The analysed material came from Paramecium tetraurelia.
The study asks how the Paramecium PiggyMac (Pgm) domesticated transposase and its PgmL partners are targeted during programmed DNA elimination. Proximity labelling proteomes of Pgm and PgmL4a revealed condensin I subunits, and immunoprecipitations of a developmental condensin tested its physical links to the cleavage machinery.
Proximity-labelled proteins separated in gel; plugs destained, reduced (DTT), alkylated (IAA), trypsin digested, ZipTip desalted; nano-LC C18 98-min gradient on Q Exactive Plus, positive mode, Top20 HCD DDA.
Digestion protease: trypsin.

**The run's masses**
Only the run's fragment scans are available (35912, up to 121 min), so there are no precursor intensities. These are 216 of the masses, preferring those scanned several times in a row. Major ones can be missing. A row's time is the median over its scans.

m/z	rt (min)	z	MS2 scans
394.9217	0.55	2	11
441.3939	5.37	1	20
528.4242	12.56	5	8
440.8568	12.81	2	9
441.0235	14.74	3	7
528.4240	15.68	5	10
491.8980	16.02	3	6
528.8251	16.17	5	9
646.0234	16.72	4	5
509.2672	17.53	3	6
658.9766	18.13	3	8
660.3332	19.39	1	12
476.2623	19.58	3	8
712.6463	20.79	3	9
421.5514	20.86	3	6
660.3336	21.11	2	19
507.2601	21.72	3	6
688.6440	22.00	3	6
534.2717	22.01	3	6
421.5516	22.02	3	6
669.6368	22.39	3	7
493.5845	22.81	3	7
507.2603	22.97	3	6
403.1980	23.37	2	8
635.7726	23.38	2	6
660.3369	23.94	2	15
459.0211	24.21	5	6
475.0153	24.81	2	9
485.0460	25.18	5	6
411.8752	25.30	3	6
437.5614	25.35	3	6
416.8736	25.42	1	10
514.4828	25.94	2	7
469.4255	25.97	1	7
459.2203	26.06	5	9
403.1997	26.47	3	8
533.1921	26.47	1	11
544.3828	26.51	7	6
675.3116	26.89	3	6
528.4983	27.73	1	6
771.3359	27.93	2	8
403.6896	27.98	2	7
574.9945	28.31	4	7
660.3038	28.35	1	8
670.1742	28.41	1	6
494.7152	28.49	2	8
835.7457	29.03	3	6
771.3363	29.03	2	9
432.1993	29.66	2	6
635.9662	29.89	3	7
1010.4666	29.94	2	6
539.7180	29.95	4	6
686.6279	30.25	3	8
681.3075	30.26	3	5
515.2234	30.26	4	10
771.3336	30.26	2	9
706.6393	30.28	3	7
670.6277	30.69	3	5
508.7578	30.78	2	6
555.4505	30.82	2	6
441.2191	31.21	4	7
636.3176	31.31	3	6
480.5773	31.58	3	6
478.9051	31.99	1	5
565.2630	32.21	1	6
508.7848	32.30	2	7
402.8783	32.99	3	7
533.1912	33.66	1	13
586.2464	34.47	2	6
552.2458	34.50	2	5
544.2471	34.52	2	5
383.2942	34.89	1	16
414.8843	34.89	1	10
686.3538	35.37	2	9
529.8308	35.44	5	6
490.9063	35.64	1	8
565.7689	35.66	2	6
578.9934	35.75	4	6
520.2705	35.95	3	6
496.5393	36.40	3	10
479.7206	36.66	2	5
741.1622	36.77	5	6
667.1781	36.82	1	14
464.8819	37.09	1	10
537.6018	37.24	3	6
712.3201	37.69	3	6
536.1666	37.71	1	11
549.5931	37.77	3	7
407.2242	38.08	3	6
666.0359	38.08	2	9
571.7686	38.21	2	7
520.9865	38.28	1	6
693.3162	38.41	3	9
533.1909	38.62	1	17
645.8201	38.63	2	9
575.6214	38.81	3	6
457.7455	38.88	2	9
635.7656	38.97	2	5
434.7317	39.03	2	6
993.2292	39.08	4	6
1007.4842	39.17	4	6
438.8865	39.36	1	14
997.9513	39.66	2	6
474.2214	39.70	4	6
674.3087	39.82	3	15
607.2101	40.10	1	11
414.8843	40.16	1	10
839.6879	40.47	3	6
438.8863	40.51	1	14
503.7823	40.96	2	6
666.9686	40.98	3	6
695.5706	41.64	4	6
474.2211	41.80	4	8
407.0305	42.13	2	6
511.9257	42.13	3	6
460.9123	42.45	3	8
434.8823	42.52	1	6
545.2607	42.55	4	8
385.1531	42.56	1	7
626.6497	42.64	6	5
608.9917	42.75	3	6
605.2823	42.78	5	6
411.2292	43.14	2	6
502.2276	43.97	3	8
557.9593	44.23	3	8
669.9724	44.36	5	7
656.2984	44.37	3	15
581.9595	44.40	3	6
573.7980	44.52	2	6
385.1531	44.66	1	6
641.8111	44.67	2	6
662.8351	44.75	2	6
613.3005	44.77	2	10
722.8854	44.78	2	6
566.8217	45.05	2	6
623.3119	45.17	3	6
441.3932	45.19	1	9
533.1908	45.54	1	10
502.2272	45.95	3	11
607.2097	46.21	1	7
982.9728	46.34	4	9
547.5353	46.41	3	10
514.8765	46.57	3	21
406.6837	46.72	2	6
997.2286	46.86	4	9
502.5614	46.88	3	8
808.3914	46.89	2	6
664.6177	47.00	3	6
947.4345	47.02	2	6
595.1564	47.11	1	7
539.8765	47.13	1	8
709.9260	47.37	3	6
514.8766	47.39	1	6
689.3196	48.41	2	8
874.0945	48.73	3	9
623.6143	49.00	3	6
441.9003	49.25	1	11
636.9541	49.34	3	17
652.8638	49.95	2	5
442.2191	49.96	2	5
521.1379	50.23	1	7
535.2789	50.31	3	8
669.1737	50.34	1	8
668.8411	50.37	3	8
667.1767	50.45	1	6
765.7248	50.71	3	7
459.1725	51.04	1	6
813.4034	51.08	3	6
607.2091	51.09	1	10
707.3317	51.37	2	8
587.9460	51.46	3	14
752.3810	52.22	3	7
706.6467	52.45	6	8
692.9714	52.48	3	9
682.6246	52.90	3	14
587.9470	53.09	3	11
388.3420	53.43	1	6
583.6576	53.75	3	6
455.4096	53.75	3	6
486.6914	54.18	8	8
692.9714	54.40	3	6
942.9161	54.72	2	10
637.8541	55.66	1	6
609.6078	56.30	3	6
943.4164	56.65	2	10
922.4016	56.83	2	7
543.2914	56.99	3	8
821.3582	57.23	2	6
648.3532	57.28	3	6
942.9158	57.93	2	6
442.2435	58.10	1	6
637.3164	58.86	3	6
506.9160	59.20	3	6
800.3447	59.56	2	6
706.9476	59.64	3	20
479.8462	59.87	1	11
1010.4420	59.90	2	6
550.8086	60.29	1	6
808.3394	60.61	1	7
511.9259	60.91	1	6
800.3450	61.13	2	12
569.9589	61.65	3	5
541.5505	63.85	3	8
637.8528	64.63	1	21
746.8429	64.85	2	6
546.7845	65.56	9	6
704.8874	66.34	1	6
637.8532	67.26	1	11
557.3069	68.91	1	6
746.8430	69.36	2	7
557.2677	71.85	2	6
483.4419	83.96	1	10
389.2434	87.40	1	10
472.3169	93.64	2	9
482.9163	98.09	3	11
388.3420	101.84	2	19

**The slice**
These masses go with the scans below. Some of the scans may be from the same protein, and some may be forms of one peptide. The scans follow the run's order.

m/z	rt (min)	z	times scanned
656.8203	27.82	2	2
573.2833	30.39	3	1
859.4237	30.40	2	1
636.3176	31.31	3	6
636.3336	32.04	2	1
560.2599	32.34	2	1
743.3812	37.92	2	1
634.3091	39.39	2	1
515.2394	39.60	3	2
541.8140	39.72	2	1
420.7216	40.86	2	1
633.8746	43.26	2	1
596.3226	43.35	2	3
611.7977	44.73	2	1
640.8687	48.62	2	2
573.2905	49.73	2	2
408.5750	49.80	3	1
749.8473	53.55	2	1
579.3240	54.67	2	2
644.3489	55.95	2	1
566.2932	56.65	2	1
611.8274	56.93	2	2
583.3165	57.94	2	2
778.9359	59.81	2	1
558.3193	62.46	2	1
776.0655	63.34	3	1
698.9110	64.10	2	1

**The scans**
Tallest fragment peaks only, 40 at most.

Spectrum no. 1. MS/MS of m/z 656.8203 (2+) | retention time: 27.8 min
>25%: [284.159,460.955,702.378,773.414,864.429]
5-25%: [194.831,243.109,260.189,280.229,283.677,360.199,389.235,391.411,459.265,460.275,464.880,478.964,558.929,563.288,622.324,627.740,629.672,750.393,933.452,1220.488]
Sequence: TSLM(ox)NQYVNAR [0.99]
Protein: Chromosome undetermined scaffold_13, whole genome shotgun sequence (rab_B30, Q3SD32)
What each peak is: 360.199: y3 +NAR, 459.265: y4 +V, 622.324: y5 +Y, 750.393: y6 +Q, 864.429: y7 +N, 284.159: b3-H2O

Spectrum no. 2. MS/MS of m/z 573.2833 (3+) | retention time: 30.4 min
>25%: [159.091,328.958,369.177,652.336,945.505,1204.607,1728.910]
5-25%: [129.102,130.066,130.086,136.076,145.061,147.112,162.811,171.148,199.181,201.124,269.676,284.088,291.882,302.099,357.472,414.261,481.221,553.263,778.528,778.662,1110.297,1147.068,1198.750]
Sequence: EGDIVVC(cam)GQC(cam)RPLSK [0.90]
Protein: Small ribosomal subunit protein uS17 N-terminal domain-containing protein (GSPATT00032470001, A0BVQ1)
What each peak is: 147.112: y1 +K, 945.505: y8, 553.263: y9++ +C(cam), 1204.607: y10 +V, 652.336: y11++ +V, 302.099: b3 +EGD, 129.102: y1-H2O, 130.086: y1-NH3, 284.088: b3-H2O

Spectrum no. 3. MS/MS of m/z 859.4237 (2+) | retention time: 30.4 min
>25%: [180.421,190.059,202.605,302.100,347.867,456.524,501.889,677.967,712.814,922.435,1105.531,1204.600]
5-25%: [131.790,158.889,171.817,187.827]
Sequence: EGDIVVC(cam)GQC(cam)RPLSK [0.60]
Protein: Small ribosomal subunit protein uS17 N-terminal domain-containing protein (GSPATT00032470001, A0BVQ1), if the peptide is right
What each peak is: 1105.531: y9, 1204.600: y10 +V, 302.100: b3 +EGD

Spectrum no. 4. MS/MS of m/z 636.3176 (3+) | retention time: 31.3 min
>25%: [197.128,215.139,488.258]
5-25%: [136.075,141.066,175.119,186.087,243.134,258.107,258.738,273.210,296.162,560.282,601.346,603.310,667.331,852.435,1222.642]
Sequence: EIANQEQELNHINAQR [0.90]
Protein: Uncharacterized protein (GSPATT00034185001, A0C1P1)
What each peak is: 175.119: y1 +R, 488.258: y4 +NAQ, 601.346: y5 +I, 852.435: y7 +NH, 1222.642: y10 +QEL, 243.134: b2 +EI, 603.310: y10-NH3++, 667.331: y11-H2O++, 296.162: b3-H2O, 215.139: a2, 186.087: int AN, 258.107: int QE

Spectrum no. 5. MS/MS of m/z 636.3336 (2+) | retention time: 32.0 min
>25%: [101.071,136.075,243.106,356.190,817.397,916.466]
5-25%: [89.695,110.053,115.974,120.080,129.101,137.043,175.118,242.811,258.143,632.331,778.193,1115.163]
Sequence: GGQLVNADEIQK [0.90]
Protein: WW domain-containing protein (GSPATT00004450001, A0BCT9)
What each peak is: 817.397: y7, 916.466: y8 +V, 243.106: b3 +GGQ, 356.190: b4 +L, 129.101: y1-H2O, 258.143: y2-NH3, 101.071: Imm-Q

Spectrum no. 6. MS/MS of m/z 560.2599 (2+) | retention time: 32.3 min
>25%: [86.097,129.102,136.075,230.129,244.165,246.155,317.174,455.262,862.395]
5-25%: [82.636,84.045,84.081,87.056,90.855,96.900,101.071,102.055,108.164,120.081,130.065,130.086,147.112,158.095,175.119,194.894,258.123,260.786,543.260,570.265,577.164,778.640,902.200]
Sequence: WAYEDPNPK [0.75]
Protein: WW domain-containing protein (GSPATT00004450001, A0BCT9), if the peptide is right
What each peak is: 147.112: y1 +K, 244.165: y2 +P, 455.262: y4 +PN, 862.395: y7 +YED, 258.123: b2 +WA, 129.102: y1-H2O, 130.086: y1-NH3, 230.129: a2, 84.045: Imm-E-H2O, 84.081: Imm-K-NH3, 87.056: Imm-N, 102.055: Imm-E, 136.075: Imm-Y

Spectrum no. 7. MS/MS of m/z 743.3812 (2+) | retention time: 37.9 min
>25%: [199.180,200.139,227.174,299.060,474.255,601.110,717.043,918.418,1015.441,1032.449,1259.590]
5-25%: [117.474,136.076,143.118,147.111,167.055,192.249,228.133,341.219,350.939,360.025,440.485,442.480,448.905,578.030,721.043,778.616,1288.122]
Sequence: LLNLNSNENPTEK [0.99]
Protein: Cleavage/polyadenylation specificity factor A subunit C-terminal domain-containing protein (GSPATT00011460001, A0CYJ3)
What each peak is: 147.111: y1 +K, 474.255: y4 +PTE, 918.418: y8, 1032.449: y9 +N, 1259.590: y11 +NL, 227.174: b2 +LL, 341.219: b3 +N, 1015.441: y9-NH3, 199.180: a2, 200.139: int LN-CO, 228.133: int LN

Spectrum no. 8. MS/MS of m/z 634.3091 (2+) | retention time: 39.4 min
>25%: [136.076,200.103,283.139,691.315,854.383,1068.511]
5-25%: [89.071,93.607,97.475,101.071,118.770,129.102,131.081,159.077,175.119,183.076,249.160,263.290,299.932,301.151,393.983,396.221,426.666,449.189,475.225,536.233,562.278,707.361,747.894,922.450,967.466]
Sequence: AQTIYELGC(cam)GR [0.99]
Protein: FGFR1 oncogene partner (FOP) N-terminal dimerisation domain-containing protein (GSPATT00002270001, A0DGH4)
What each peak is: 175.119: y1 +R, 449.189: y4 +GC(cam)G, 562.278: y5 +L, 691.315: y6 +E, 854.383: y7 +Y, 967.466: y8 +I, 1068.511: y9 +T, 200.103: b2 +AQ, 301.151: b3 +T, 475.225: y8-H2O++, 183.076: b2-NH3, 283.139: b3-H2O, 396.221: b4-H2O, 101.071: Imm-Q, 136.076: Imm-Y

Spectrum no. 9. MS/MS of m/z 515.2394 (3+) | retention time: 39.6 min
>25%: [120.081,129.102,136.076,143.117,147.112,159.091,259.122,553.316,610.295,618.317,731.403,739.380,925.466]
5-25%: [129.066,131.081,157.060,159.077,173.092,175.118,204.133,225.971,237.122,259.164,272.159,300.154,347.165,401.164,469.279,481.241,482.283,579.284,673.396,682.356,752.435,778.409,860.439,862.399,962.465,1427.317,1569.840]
Sequence: NSWGSSWGEAGHIR [0.90]
Protein: Cathepsin L 1 (GSPATT00020990001, Q94714) (or a close relative)
What each peak is: 175.118: y1 +R, 482.283: y4 +GHI, 553.316: y5 +A, 682.356: y6 +E, 739.380: y7 +G, 925.466: y8 +W, 159.091: Imm-W

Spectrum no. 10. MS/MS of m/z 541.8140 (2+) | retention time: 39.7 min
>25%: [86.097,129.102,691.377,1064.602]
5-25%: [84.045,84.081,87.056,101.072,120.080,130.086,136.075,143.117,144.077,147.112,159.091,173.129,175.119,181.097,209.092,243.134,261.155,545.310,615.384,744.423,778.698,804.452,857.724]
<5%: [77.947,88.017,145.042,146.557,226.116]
Sequence: QPIELQINK [0.99]
Protein: WW domain-containing protein (GSPATT00004450001, A0BCT9)
What each peak is: 147.112: y1 +K, 261.155: y2 +N, 615.384: y5 +LQI, 744.423: y6 +E, 226.116: b2 +QP, 129.102: y1-H2O, 130.086: y1-NH3, 209.092: b2-NH3, 691.377: b6-H2O, 804.452: b7-H2O, 101.072: a1, 243.134: int IE, 84.045: Imm-E-H2O, 84.081: Imm-K-NH3, 86.097: Imm-L/I, 87.056: Imm-N

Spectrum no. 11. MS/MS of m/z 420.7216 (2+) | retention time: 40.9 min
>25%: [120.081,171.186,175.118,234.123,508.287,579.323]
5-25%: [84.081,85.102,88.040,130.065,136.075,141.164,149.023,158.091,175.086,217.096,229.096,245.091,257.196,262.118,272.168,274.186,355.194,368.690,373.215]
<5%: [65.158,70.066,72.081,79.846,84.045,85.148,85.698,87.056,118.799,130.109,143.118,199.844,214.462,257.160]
Sequence: NFASFVR [0.90]
Protein: HSF-type DNA-binding domain-containing protein (GSPATT00032704001, A0BWD5)
What each peak is: 175.118: y1 +R, 274.186: y2 +V, 508.287: y4 +SF, 579.323: y5 +A, 262.118: b2 +NF, 158.091: y1-NH3, 257.160: y2-NH3, 245.091: b2-NH3, 87.056: a1, 234.123: a2, 72.081: Imm-V, 120.081: Imm-F

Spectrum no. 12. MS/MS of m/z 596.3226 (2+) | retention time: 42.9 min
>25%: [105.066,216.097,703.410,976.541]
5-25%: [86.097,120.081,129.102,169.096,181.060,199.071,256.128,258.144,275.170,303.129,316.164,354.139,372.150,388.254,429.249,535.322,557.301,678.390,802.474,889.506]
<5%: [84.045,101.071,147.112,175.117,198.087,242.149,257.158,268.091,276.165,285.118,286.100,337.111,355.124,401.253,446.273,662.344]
Sequence: SQSSVPAFLQK [0.99]
Protein: HSF-type DNA-binding domain-containing protein (GSPATT00032704001, A0BWD5)
What each peak is: 147.112: y1 +K, 275.170: y2 +Q, 388.254: y3 +L, 535.322: y4 +F, 703.410: y6 +PA, 802.474: y7 +V, 889.506: y8 +S, 976.541: y9 +S, 216.097: b2 +SQ, 303.129: b3 +S, 129.102: y1-H2O, 257.158: y2-H2O, 258.144: y2-NH3, 198.087: b2-H2O, 199.071: b2-NH3, 285.118: b3-H2O, 286.100: b3-NH3, 372.150: b4-H2O, 169.096: int PA, 242.149: int LQ, 316.164: int PAF, 429.249: int PAFL, 84.045: Imm-Q-NH3, 86.097: Imm-L/I, 101.071: Imm-Q, 120.081: Imm-F

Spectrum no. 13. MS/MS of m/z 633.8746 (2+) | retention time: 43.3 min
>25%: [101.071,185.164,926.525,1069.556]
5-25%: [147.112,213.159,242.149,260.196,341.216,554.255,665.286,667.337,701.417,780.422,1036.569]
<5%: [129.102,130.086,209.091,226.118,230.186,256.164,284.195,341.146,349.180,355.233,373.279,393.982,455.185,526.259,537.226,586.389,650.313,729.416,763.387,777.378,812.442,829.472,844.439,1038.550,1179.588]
Sequence: VLQPQDNVIIK [0.99]
Protein: Uncharacterized protein (GSPATT00002775001, A0DQQ8)
What each peak is: 147.112: y1 +K, 260.196: y2 +I, 373.279: y3 +I, 586.389: y5 +NV, 701.417: y6 +D, 829.472: y7 +Q, 926.525: y8 +P, 213.159: b2 +VL, 341.216: b3 +Q, 129.102: y1-H2O, 130.086: y1-NH3, 812.442: y7-NH3, 1036.569: y9-H2O, 777.378: b7-H2O, 185.164: a2, 226.118: int QP, 242.149: int LQ, 341.146: int PQD, 455.185: int PQDN, 554.255: int PQDNV, 667.337: int PQDNVI, 101.071: Imm-Q

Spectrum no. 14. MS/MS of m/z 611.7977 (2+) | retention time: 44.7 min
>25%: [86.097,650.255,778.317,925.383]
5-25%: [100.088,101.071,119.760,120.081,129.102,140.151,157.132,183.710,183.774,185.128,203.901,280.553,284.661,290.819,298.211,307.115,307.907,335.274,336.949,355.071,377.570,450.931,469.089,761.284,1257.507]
Sequence: LALFQGEC(cam)ER [0.90]
Protein: Uncharacterized protein (GSPATT00001688001, A0D6I0)
What each peak is: 650.255: y5, 778.317: y6 +Q, 925.383: y7 +F, 185.128: b2 +LA, 298.211: b3 +L, 761.284: y6-NH3, 157.132: a2, 86.097: Imm-L/I, 101.071: Imm-Q, 120.081: Imm-F

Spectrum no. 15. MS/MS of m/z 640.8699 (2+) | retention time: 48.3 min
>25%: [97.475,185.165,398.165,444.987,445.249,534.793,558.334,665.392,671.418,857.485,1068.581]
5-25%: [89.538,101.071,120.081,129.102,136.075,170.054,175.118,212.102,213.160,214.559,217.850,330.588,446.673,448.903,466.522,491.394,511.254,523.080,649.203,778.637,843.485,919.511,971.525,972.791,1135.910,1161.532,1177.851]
Sequence: VIPNE(cam)IIGNVR [0.90]
Protein: Small ribosomal subunit protein uS17 N-terminal domain-containing protein (GSPATT00032470001, A0BVQ1)
What each peak is: 175.118: y1 +R, 445.249: y4 +GNV, 558.334: y5 +I, 671.418: y6 +I, 857.485: y7 +E(cam), 971.525: y8 +N, 1068.581: y9 +P, 534.793: y9++, 213.160: b2 +VI, 185.165: a2, 212.102: int PN, 398.165: int PNE(cam), 511.254: int IPNE(cam)

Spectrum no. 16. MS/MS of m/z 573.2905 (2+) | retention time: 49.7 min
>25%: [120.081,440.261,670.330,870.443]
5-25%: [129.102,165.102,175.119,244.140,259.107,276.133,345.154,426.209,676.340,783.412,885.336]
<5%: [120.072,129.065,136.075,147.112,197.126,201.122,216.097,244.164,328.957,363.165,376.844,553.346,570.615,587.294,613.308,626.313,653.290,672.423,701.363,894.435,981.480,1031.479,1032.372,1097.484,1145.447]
Sequence: FQSLGGAFYR [0.99]
Protein: Chromosome undetermined scaffold_13, whole genome shotgun sequence (rab_B30, Q3SD32)
What each peak is: 175.119: y1 +R, 613.308: y5, 670.330: y6 +G, 783.412: y7 +L, 870.443: y8 +S, 276.133: b2 +FQ, 363.165: b3 +S, 981.480: y9-NH3, 259.107: b2-NH3, 345.154: b3-H2O, 129.065: int GA, 201.122: int SL, 216.097: int QS, 120.081: Imm-F, 136.075: Imm-Y

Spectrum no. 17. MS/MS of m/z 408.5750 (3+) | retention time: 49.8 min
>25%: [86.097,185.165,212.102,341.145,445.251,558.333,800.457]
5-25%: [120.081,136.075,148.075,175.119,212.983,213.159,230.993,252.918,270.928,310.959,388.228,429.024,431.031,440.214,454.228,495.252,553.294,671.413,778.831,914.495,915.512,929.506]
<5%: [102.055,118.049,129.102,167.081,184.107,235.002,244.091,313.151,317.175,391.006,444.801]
Against scan 15, the neutral mass is about 57.02 Da lighter. Shared peaks include that scan's b2, y1, y4, y5 and y6. Shifted by that mass: scan 15's y7 to 800.457, y8 to 914.495.
Sequence: VIPNEIIGNVR [0.99]
Protein: Small ribosomal subunit protein uS17 N-terminal domain-containing protein (GSPATT00032470001, A0BVQ1)
What each peak is: 175.119: y1 +R, 388.228: y3 +NV, 445.251: y4 +G, 558.333: y5 +I, 671.413: y6 +I, 800.457: y7 +E, 914.495: y8 +N, 213.159: b2 +VI, 553.294: b5 +PNE, 185.165: a2, 184.107: int PN-CO, 212.102: int PN, 244.091: int NE, 341.145: int PNE, 454.228: int IPNE, 86.097: Imm-L/I, 102.055: Imm-E

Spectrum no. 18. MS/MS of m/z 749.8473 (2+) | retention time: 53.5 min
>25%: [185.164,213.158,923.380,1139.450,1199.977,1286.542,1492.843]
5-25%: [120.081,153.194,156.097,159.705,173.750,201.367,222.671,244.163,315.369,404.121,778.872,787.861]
Sequence: IVFSEFC(cam)DQEPK [0.90]
Protein: Cleavage/polyadenylation specificity factor A subunit C-terminal domain-containing protein (GSPATT00011460001, A0CYJ3)
What each peak is: 244.163: y2 +PK, 923.380: y7, 1139.450: y9 +SE, 1286.542: y10 +F, 213.158: b2 +IV, 185.164: a2, 404.121: int C(cam)DQ, 120.081: Imm-F

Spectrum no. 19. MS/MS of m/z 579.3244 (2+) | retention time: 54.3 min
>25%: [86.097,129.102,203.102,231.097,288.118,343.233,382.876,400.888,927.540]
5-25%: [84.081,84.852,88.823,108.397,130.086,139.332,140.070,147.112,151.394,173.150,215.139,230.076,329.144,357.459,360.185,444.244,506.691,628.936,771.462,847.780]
Sequence: TEGVSLDLPVK [0.99]
Protein: Ketoreductase domain-containing protein (GSPATT00009600001, A0CR68)
What each peak is: 147.112: y1 +K, 343.233: y3 +PV, 771.462: y7, 927.540: y9 +GV, 231.097: b2 +TE, 288.118: b3 +G, 129.102: y1-H2O, 130.086: y1-NH3, 203.102: a2, 84.081: Imm-K-NH3, 86.097: Imm-L/I

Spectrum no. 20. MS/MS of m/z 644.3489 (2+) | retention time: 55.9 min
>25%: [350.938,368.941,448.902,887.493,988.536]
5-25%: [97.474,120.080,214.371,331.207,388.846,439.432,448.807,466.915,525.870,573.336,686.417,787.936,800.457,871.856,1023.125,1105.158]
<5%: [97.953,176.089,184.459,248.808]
Sequence: ADITSNLIEGVR [0.99]
Protein: Uncharacterized protein (GSPATT00015303001, A0DBJ1)
What each peak is: 331.207: y3 +GVR, 573.336: y5 +IE, 686.417: y6 +L, 800.457: y7 +N, 887.493: y8 +S, 988.536: y9 +T

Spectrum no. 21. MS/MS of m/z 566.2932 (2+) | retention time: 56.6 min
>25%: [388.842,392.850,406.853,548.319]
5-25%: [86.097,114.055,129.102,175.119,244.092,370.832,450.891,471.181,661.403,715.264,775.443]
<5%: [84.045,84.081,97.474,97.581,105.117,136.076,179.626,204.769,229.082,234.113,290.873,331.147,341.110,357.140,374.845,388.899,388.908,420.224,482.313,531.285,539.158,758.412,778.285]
Sequence: (ac)-ADQNIPIYR [0.99]
Protein: U1-type domain-containing protein (GSPATT00000971001, A0CKE1)
What each peak is: 175.119: y1 +R, 548.319: y4 +PIY, 661.403: y5 +I, 775.443: y6 +N, 114.055: b1 +(ac)-A, 229.082: b2 +D, 357.140: b3 +Q, 471.181: b4 +N, 758.412: y6-NH3, 84.045: Imm-Q-NH3, 86.097: Imm-L/I, 136.076: Imm-Y

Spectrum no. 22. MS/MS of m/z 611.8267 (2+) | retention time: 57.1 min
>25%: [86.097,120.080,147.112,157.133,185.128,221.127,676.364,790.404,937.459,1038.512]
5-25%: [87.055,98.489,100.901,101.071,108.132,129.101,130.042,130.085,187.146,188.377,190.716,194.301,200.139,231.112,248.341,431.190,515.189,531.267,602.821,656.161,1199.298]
Sequence: ALTFNPE(cam)FVK [0.70]
Protein: Uncharacterized protein (GSPATT00002775001, A0DQQ8), if the peptide is right
What each peak is: 147.112: y1 +K, 676.364: y5, 790.404: y6 +N, 937.459: y7 +F, 1038.512: y8 +T, 185.128: b2 +AL, 129.101: y1-H2O, 130.085: y1-NH3, 157.133: a2, 602.821: parent-H2O++, 431.190: int PE(cam)F, 86.097: Imm-L/I, 87.055: Imm-N, 120.080: Imm-F

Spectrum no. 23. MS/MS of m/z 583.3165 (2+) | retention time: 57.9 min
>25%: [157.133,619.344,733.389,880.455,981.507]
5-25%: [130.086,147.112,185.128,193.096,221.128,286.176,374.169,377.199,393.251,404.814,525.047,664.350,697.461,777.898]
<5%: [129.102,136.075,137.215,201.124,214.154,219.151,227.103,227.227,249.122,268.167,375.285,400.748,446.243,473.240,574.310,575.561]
Sequence: ALTFNPEFVK [0.99]
Protein: Uncharacterized protein (GSPATT00002775001, A0DQQ8)
What each peak is: 147.112: y1 +K, 393.251: y3 +FV, 619.344: y5 +PE, 733.389: y6 +N, 880.455: y7 +F, 981.507: y8 +T, 185.128: b2 +AL, 286.176: b3 +T, 129.102: y1-H2O, 130.086: y1-NH3, 268.167: b3-H2O, 157.133: a2, 574.310: parent-H2O++, 221.128: int TF-CO, 227.103: int PE, 249.122: int TF, 374.169: int PEF, 473.240: int PEFV

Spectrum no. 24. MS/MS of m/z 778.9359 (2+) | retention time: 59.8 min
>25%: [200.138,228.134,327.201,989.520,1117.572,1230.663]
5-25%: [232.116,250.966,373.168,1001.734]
Sequence: NLVIQSLEANGSLAK [0.90]
Protein: FGFR1 oncogene partner (FOP) N-terminal dimerisation domain-containing protein (GSPATT00002270001, A0DGH4)
What each peak is: 989.520: y10, 1117.572: y11 +Q, 1230.663: y12 +I, 228.134: b2 +NL, 327.201: b3 +V, 200.138: a2

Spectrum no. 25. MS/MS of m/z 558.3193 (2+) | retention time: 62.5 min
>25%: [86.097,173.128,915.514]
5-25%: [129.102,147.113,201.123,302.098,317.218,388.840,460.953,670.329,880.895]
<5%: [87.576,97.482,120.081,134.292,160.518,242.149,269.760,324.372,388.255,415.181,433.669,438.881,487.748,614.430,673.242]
Sequence: SIDDALIAAVK [0.99]
Protein: 60S ribosomal protein L6 (GSPATT00009655001, A0CRC3)
What each peak is: 147.113: y1 +K, 317.218: y3 +AV, 388.255: y4 +A, 915.514: y9, 201.123: b2 +SI, 129.102: y1-H2O, 173.128: a2, 242.149: int AAV, 302.098: int DDA, 415.181: int IDDA, 86.097: Imm-L/I

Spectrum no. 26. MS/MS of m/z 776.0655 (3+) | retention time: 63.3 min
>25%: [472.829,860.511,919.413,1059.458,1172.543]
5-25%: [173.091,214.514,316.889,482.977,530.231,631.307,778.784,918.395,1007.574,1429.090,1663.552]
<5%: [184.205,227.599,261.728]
Sequence: AAASQEKDEEIFFPTTVTLTK [0.60]
Protein: Chromosome undetermined scaffold_13, whole genome shotgun sequence (rab_B30, Q3SD32), if the peptide is right
What each peak is: 860.511: y8, 1007.574: y9 +F, 1059.458: b10, 530.231: b10++, 1172.543: b11 +I

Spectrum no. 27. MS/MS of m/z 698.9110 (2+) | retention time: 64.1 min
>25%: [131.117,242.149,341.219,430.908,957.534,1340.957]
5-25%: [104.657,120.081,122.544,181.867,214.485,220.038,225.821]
Sequence: LQVVESGLIPSVR [0.90]
Protein: Serine/threonine-protein phosphatase 2A 55 kDa regulatory subunit B (GSPATT00014083001, A0D7U9)
What each peak is: 957.534: y9, 242.149: b2 +LQ, 341.219: b3 +V

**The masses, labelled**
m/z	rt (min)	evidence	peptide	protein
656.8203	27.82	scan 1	TSLM(ox)NQYVNAR	Chromosome undetermined scaffold_13, whole genome shotgun sequence (Q3SD32)
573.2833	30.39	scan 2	EGDIVVC(cam)GQC(cam)RPLSK	Small ribosomal subunit protein uS17 N-terminal domain-containing protein (A0BVQ1)
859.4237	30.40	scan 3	EGDIVVC(cam)GQC(cam)RPLSK (uncertain)	Small ribosomal subunit protein uS17 N-terminal domain-containing protein (A0BVQ1), if the peptide is right
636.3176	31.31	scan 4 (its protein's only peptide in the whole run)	EIANQEQELNHINAQR	Uncharacterized protein (A0C1P1) (rests on one peptide)
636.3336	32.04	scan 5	GGQLVNADEIQK	WW domain-containing protein (A0BCT9)
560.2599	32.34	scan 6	WAYEDPNPK (uncertain)	WW domain-containing protein (A0BCT9), if the peptide is right
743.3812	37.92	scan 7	LLNLNSNENPTEK	Cleavage/polyadenylation specificity factor A subunit C-terminal domain-containing protein (A0CYJ3)
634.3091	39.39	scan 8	AQTIYELGC(cam)GR	FGFR1 oncogene partner (FOP) N-terminal dimerisation domain-containing protein (A0DGH4)
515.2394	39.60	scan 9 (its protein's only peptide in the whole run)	NSWGSSWGEAGHIR	GSPATT00020990001 (or a close relative) (rests on one peptide)
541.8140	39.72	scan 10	QPIELQINK	WW domain-containing protein (A0BCT9)
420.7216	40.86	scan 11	NFASFVR	HSF-type DNA-binding domain-containing protein (A0BWD5)
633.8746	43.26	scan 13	VLQPQDNVIIK	Uncharacterized protein (A0DQQ8)
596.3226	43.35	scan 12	SQSSVPAFLQK	HSF-type DNA-binding domain-containing protein (A0BWD5)
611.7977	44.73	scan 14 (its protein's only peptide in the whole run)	LALFQGEC(cam)ER	Uncharacterized protein (A0D6I0) (rests on one peptide)
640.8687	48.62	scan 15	VIPNE(cam)IIGNVR	Small ribosomal subunit protein uS17 N-terminal domain-containing protein (A0BVQ1)
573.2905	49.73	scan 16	FQSLGGAFYR	Chromosome undetermined scaffold_13, whole genome shotgun sequence (Q3SD32)
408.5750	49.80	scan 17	VIPNEIIGNVR	Small ribosomal subunit protein uS17 N-terminal domain-containing protein (A0BVQ1)
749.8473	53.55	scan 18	IVFSEFC(cam)DQEPK	Cleavage/polyadenylation specificity factor A subunit C-terminal domain-containing protein (A0CYJ3)
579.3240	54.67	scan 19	TEGVSLDLPVK	Ketoreductase domain-containing protein (A0CR68)
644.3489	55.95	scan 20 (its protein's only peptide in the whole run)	ADITSNLIEGVR	Uncharacterized protein (A0DBJ1) (rests on one peptide)
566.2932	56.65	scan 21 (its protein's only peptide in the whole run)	(ac)-ADQNIPIYR	U1-type domain-containing protein (A0CKE1) (rests on one peptide)
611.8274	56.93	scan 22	ALTFNPE(cam)FVK (uncertain)	Uncharacterized protein (A0DQQ8), if the peptide is right
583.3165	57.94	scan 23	ALTFNPEFVK	Uncharacterized protein (A0DQQ8)
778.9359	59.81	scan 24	NLVIQSLEANGSLAK	FGFR1 oncogene partner (FOP) N-terminal dimerisation domain-containing protein (A0DGH4)
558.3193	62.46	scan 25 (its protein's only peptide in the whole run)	SIDDALIAAVK	60S ribosomal protein L6 (A0CRC3) (rests on one peptide)
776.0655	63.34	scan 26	AAASQEKDEEIFFPTTVTLTK (uncertain)	Chromosome undetermined scaffold_13, whole genome shotgun sequence (Q3SD32), if the peptide is right
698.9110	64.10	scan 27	LQVVESGLIPSVR	Serine/threonine-protein phosphatase 2A 55 kDa regulatory subunit B (A0D7U9)

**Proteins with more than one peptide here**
- Scans 1 and 16: 2 peptides of Chromosome undetermined scaffold_13, whole genome shotgun sequence (rab_B30, Q3SD32). These scans cover residues 22-32 and 70-79 of its 206 residues. Scan 26 may belong here too.
- Scans 2, 15 and 17: 2 peptides of Small ribosomal subunit protein uS17 N-terminal domain-containing protein (GSPATT00032470001, A0BVQ1). These scans cover residues 149-163 and 172-182 of its 188 residues. Scan 3 may belong here too.
- Scans 5 and 10: 2 peptides of WW domain-containing protein (GSPATT00004450001, A0BCT9). These scans cover residues 124-144 of its 538 residues. Scan 6 may belong here too.
- Scans 7 and 18: 2 peptides of Cleavage/polyadenylation specificity factor A subunit C-terminal domain-containing protein (GSPATT00011460001, A0CYJ3). These scans cover residues 1054-1065 and 1376-1388 of its 1653 residues.
- Scans 8 and 24: 2 peptides of FGFR1 oncogene partner (FOP) N-terminal dimerisation domain-containing protein (GSPATT00002270001, A0DGH4). These scans cover residues 9-23 and 56-66 of its 375 residues.
- Scans 11 and 12: 2 peptides of HSF-type DNA-binding domain-containing protein (GSPATT00032704001, A0BWD5). These scans cover residues 6-16 and 60-66 of its 288 residues.
- Scans 13 and 23: 2 peptides of Uncharacterized protein (GSPATT00002775001, A0DQQ8). These scans cover residues 104-113 and 140-150 of its 211 residues. Scan 22 may belong here too.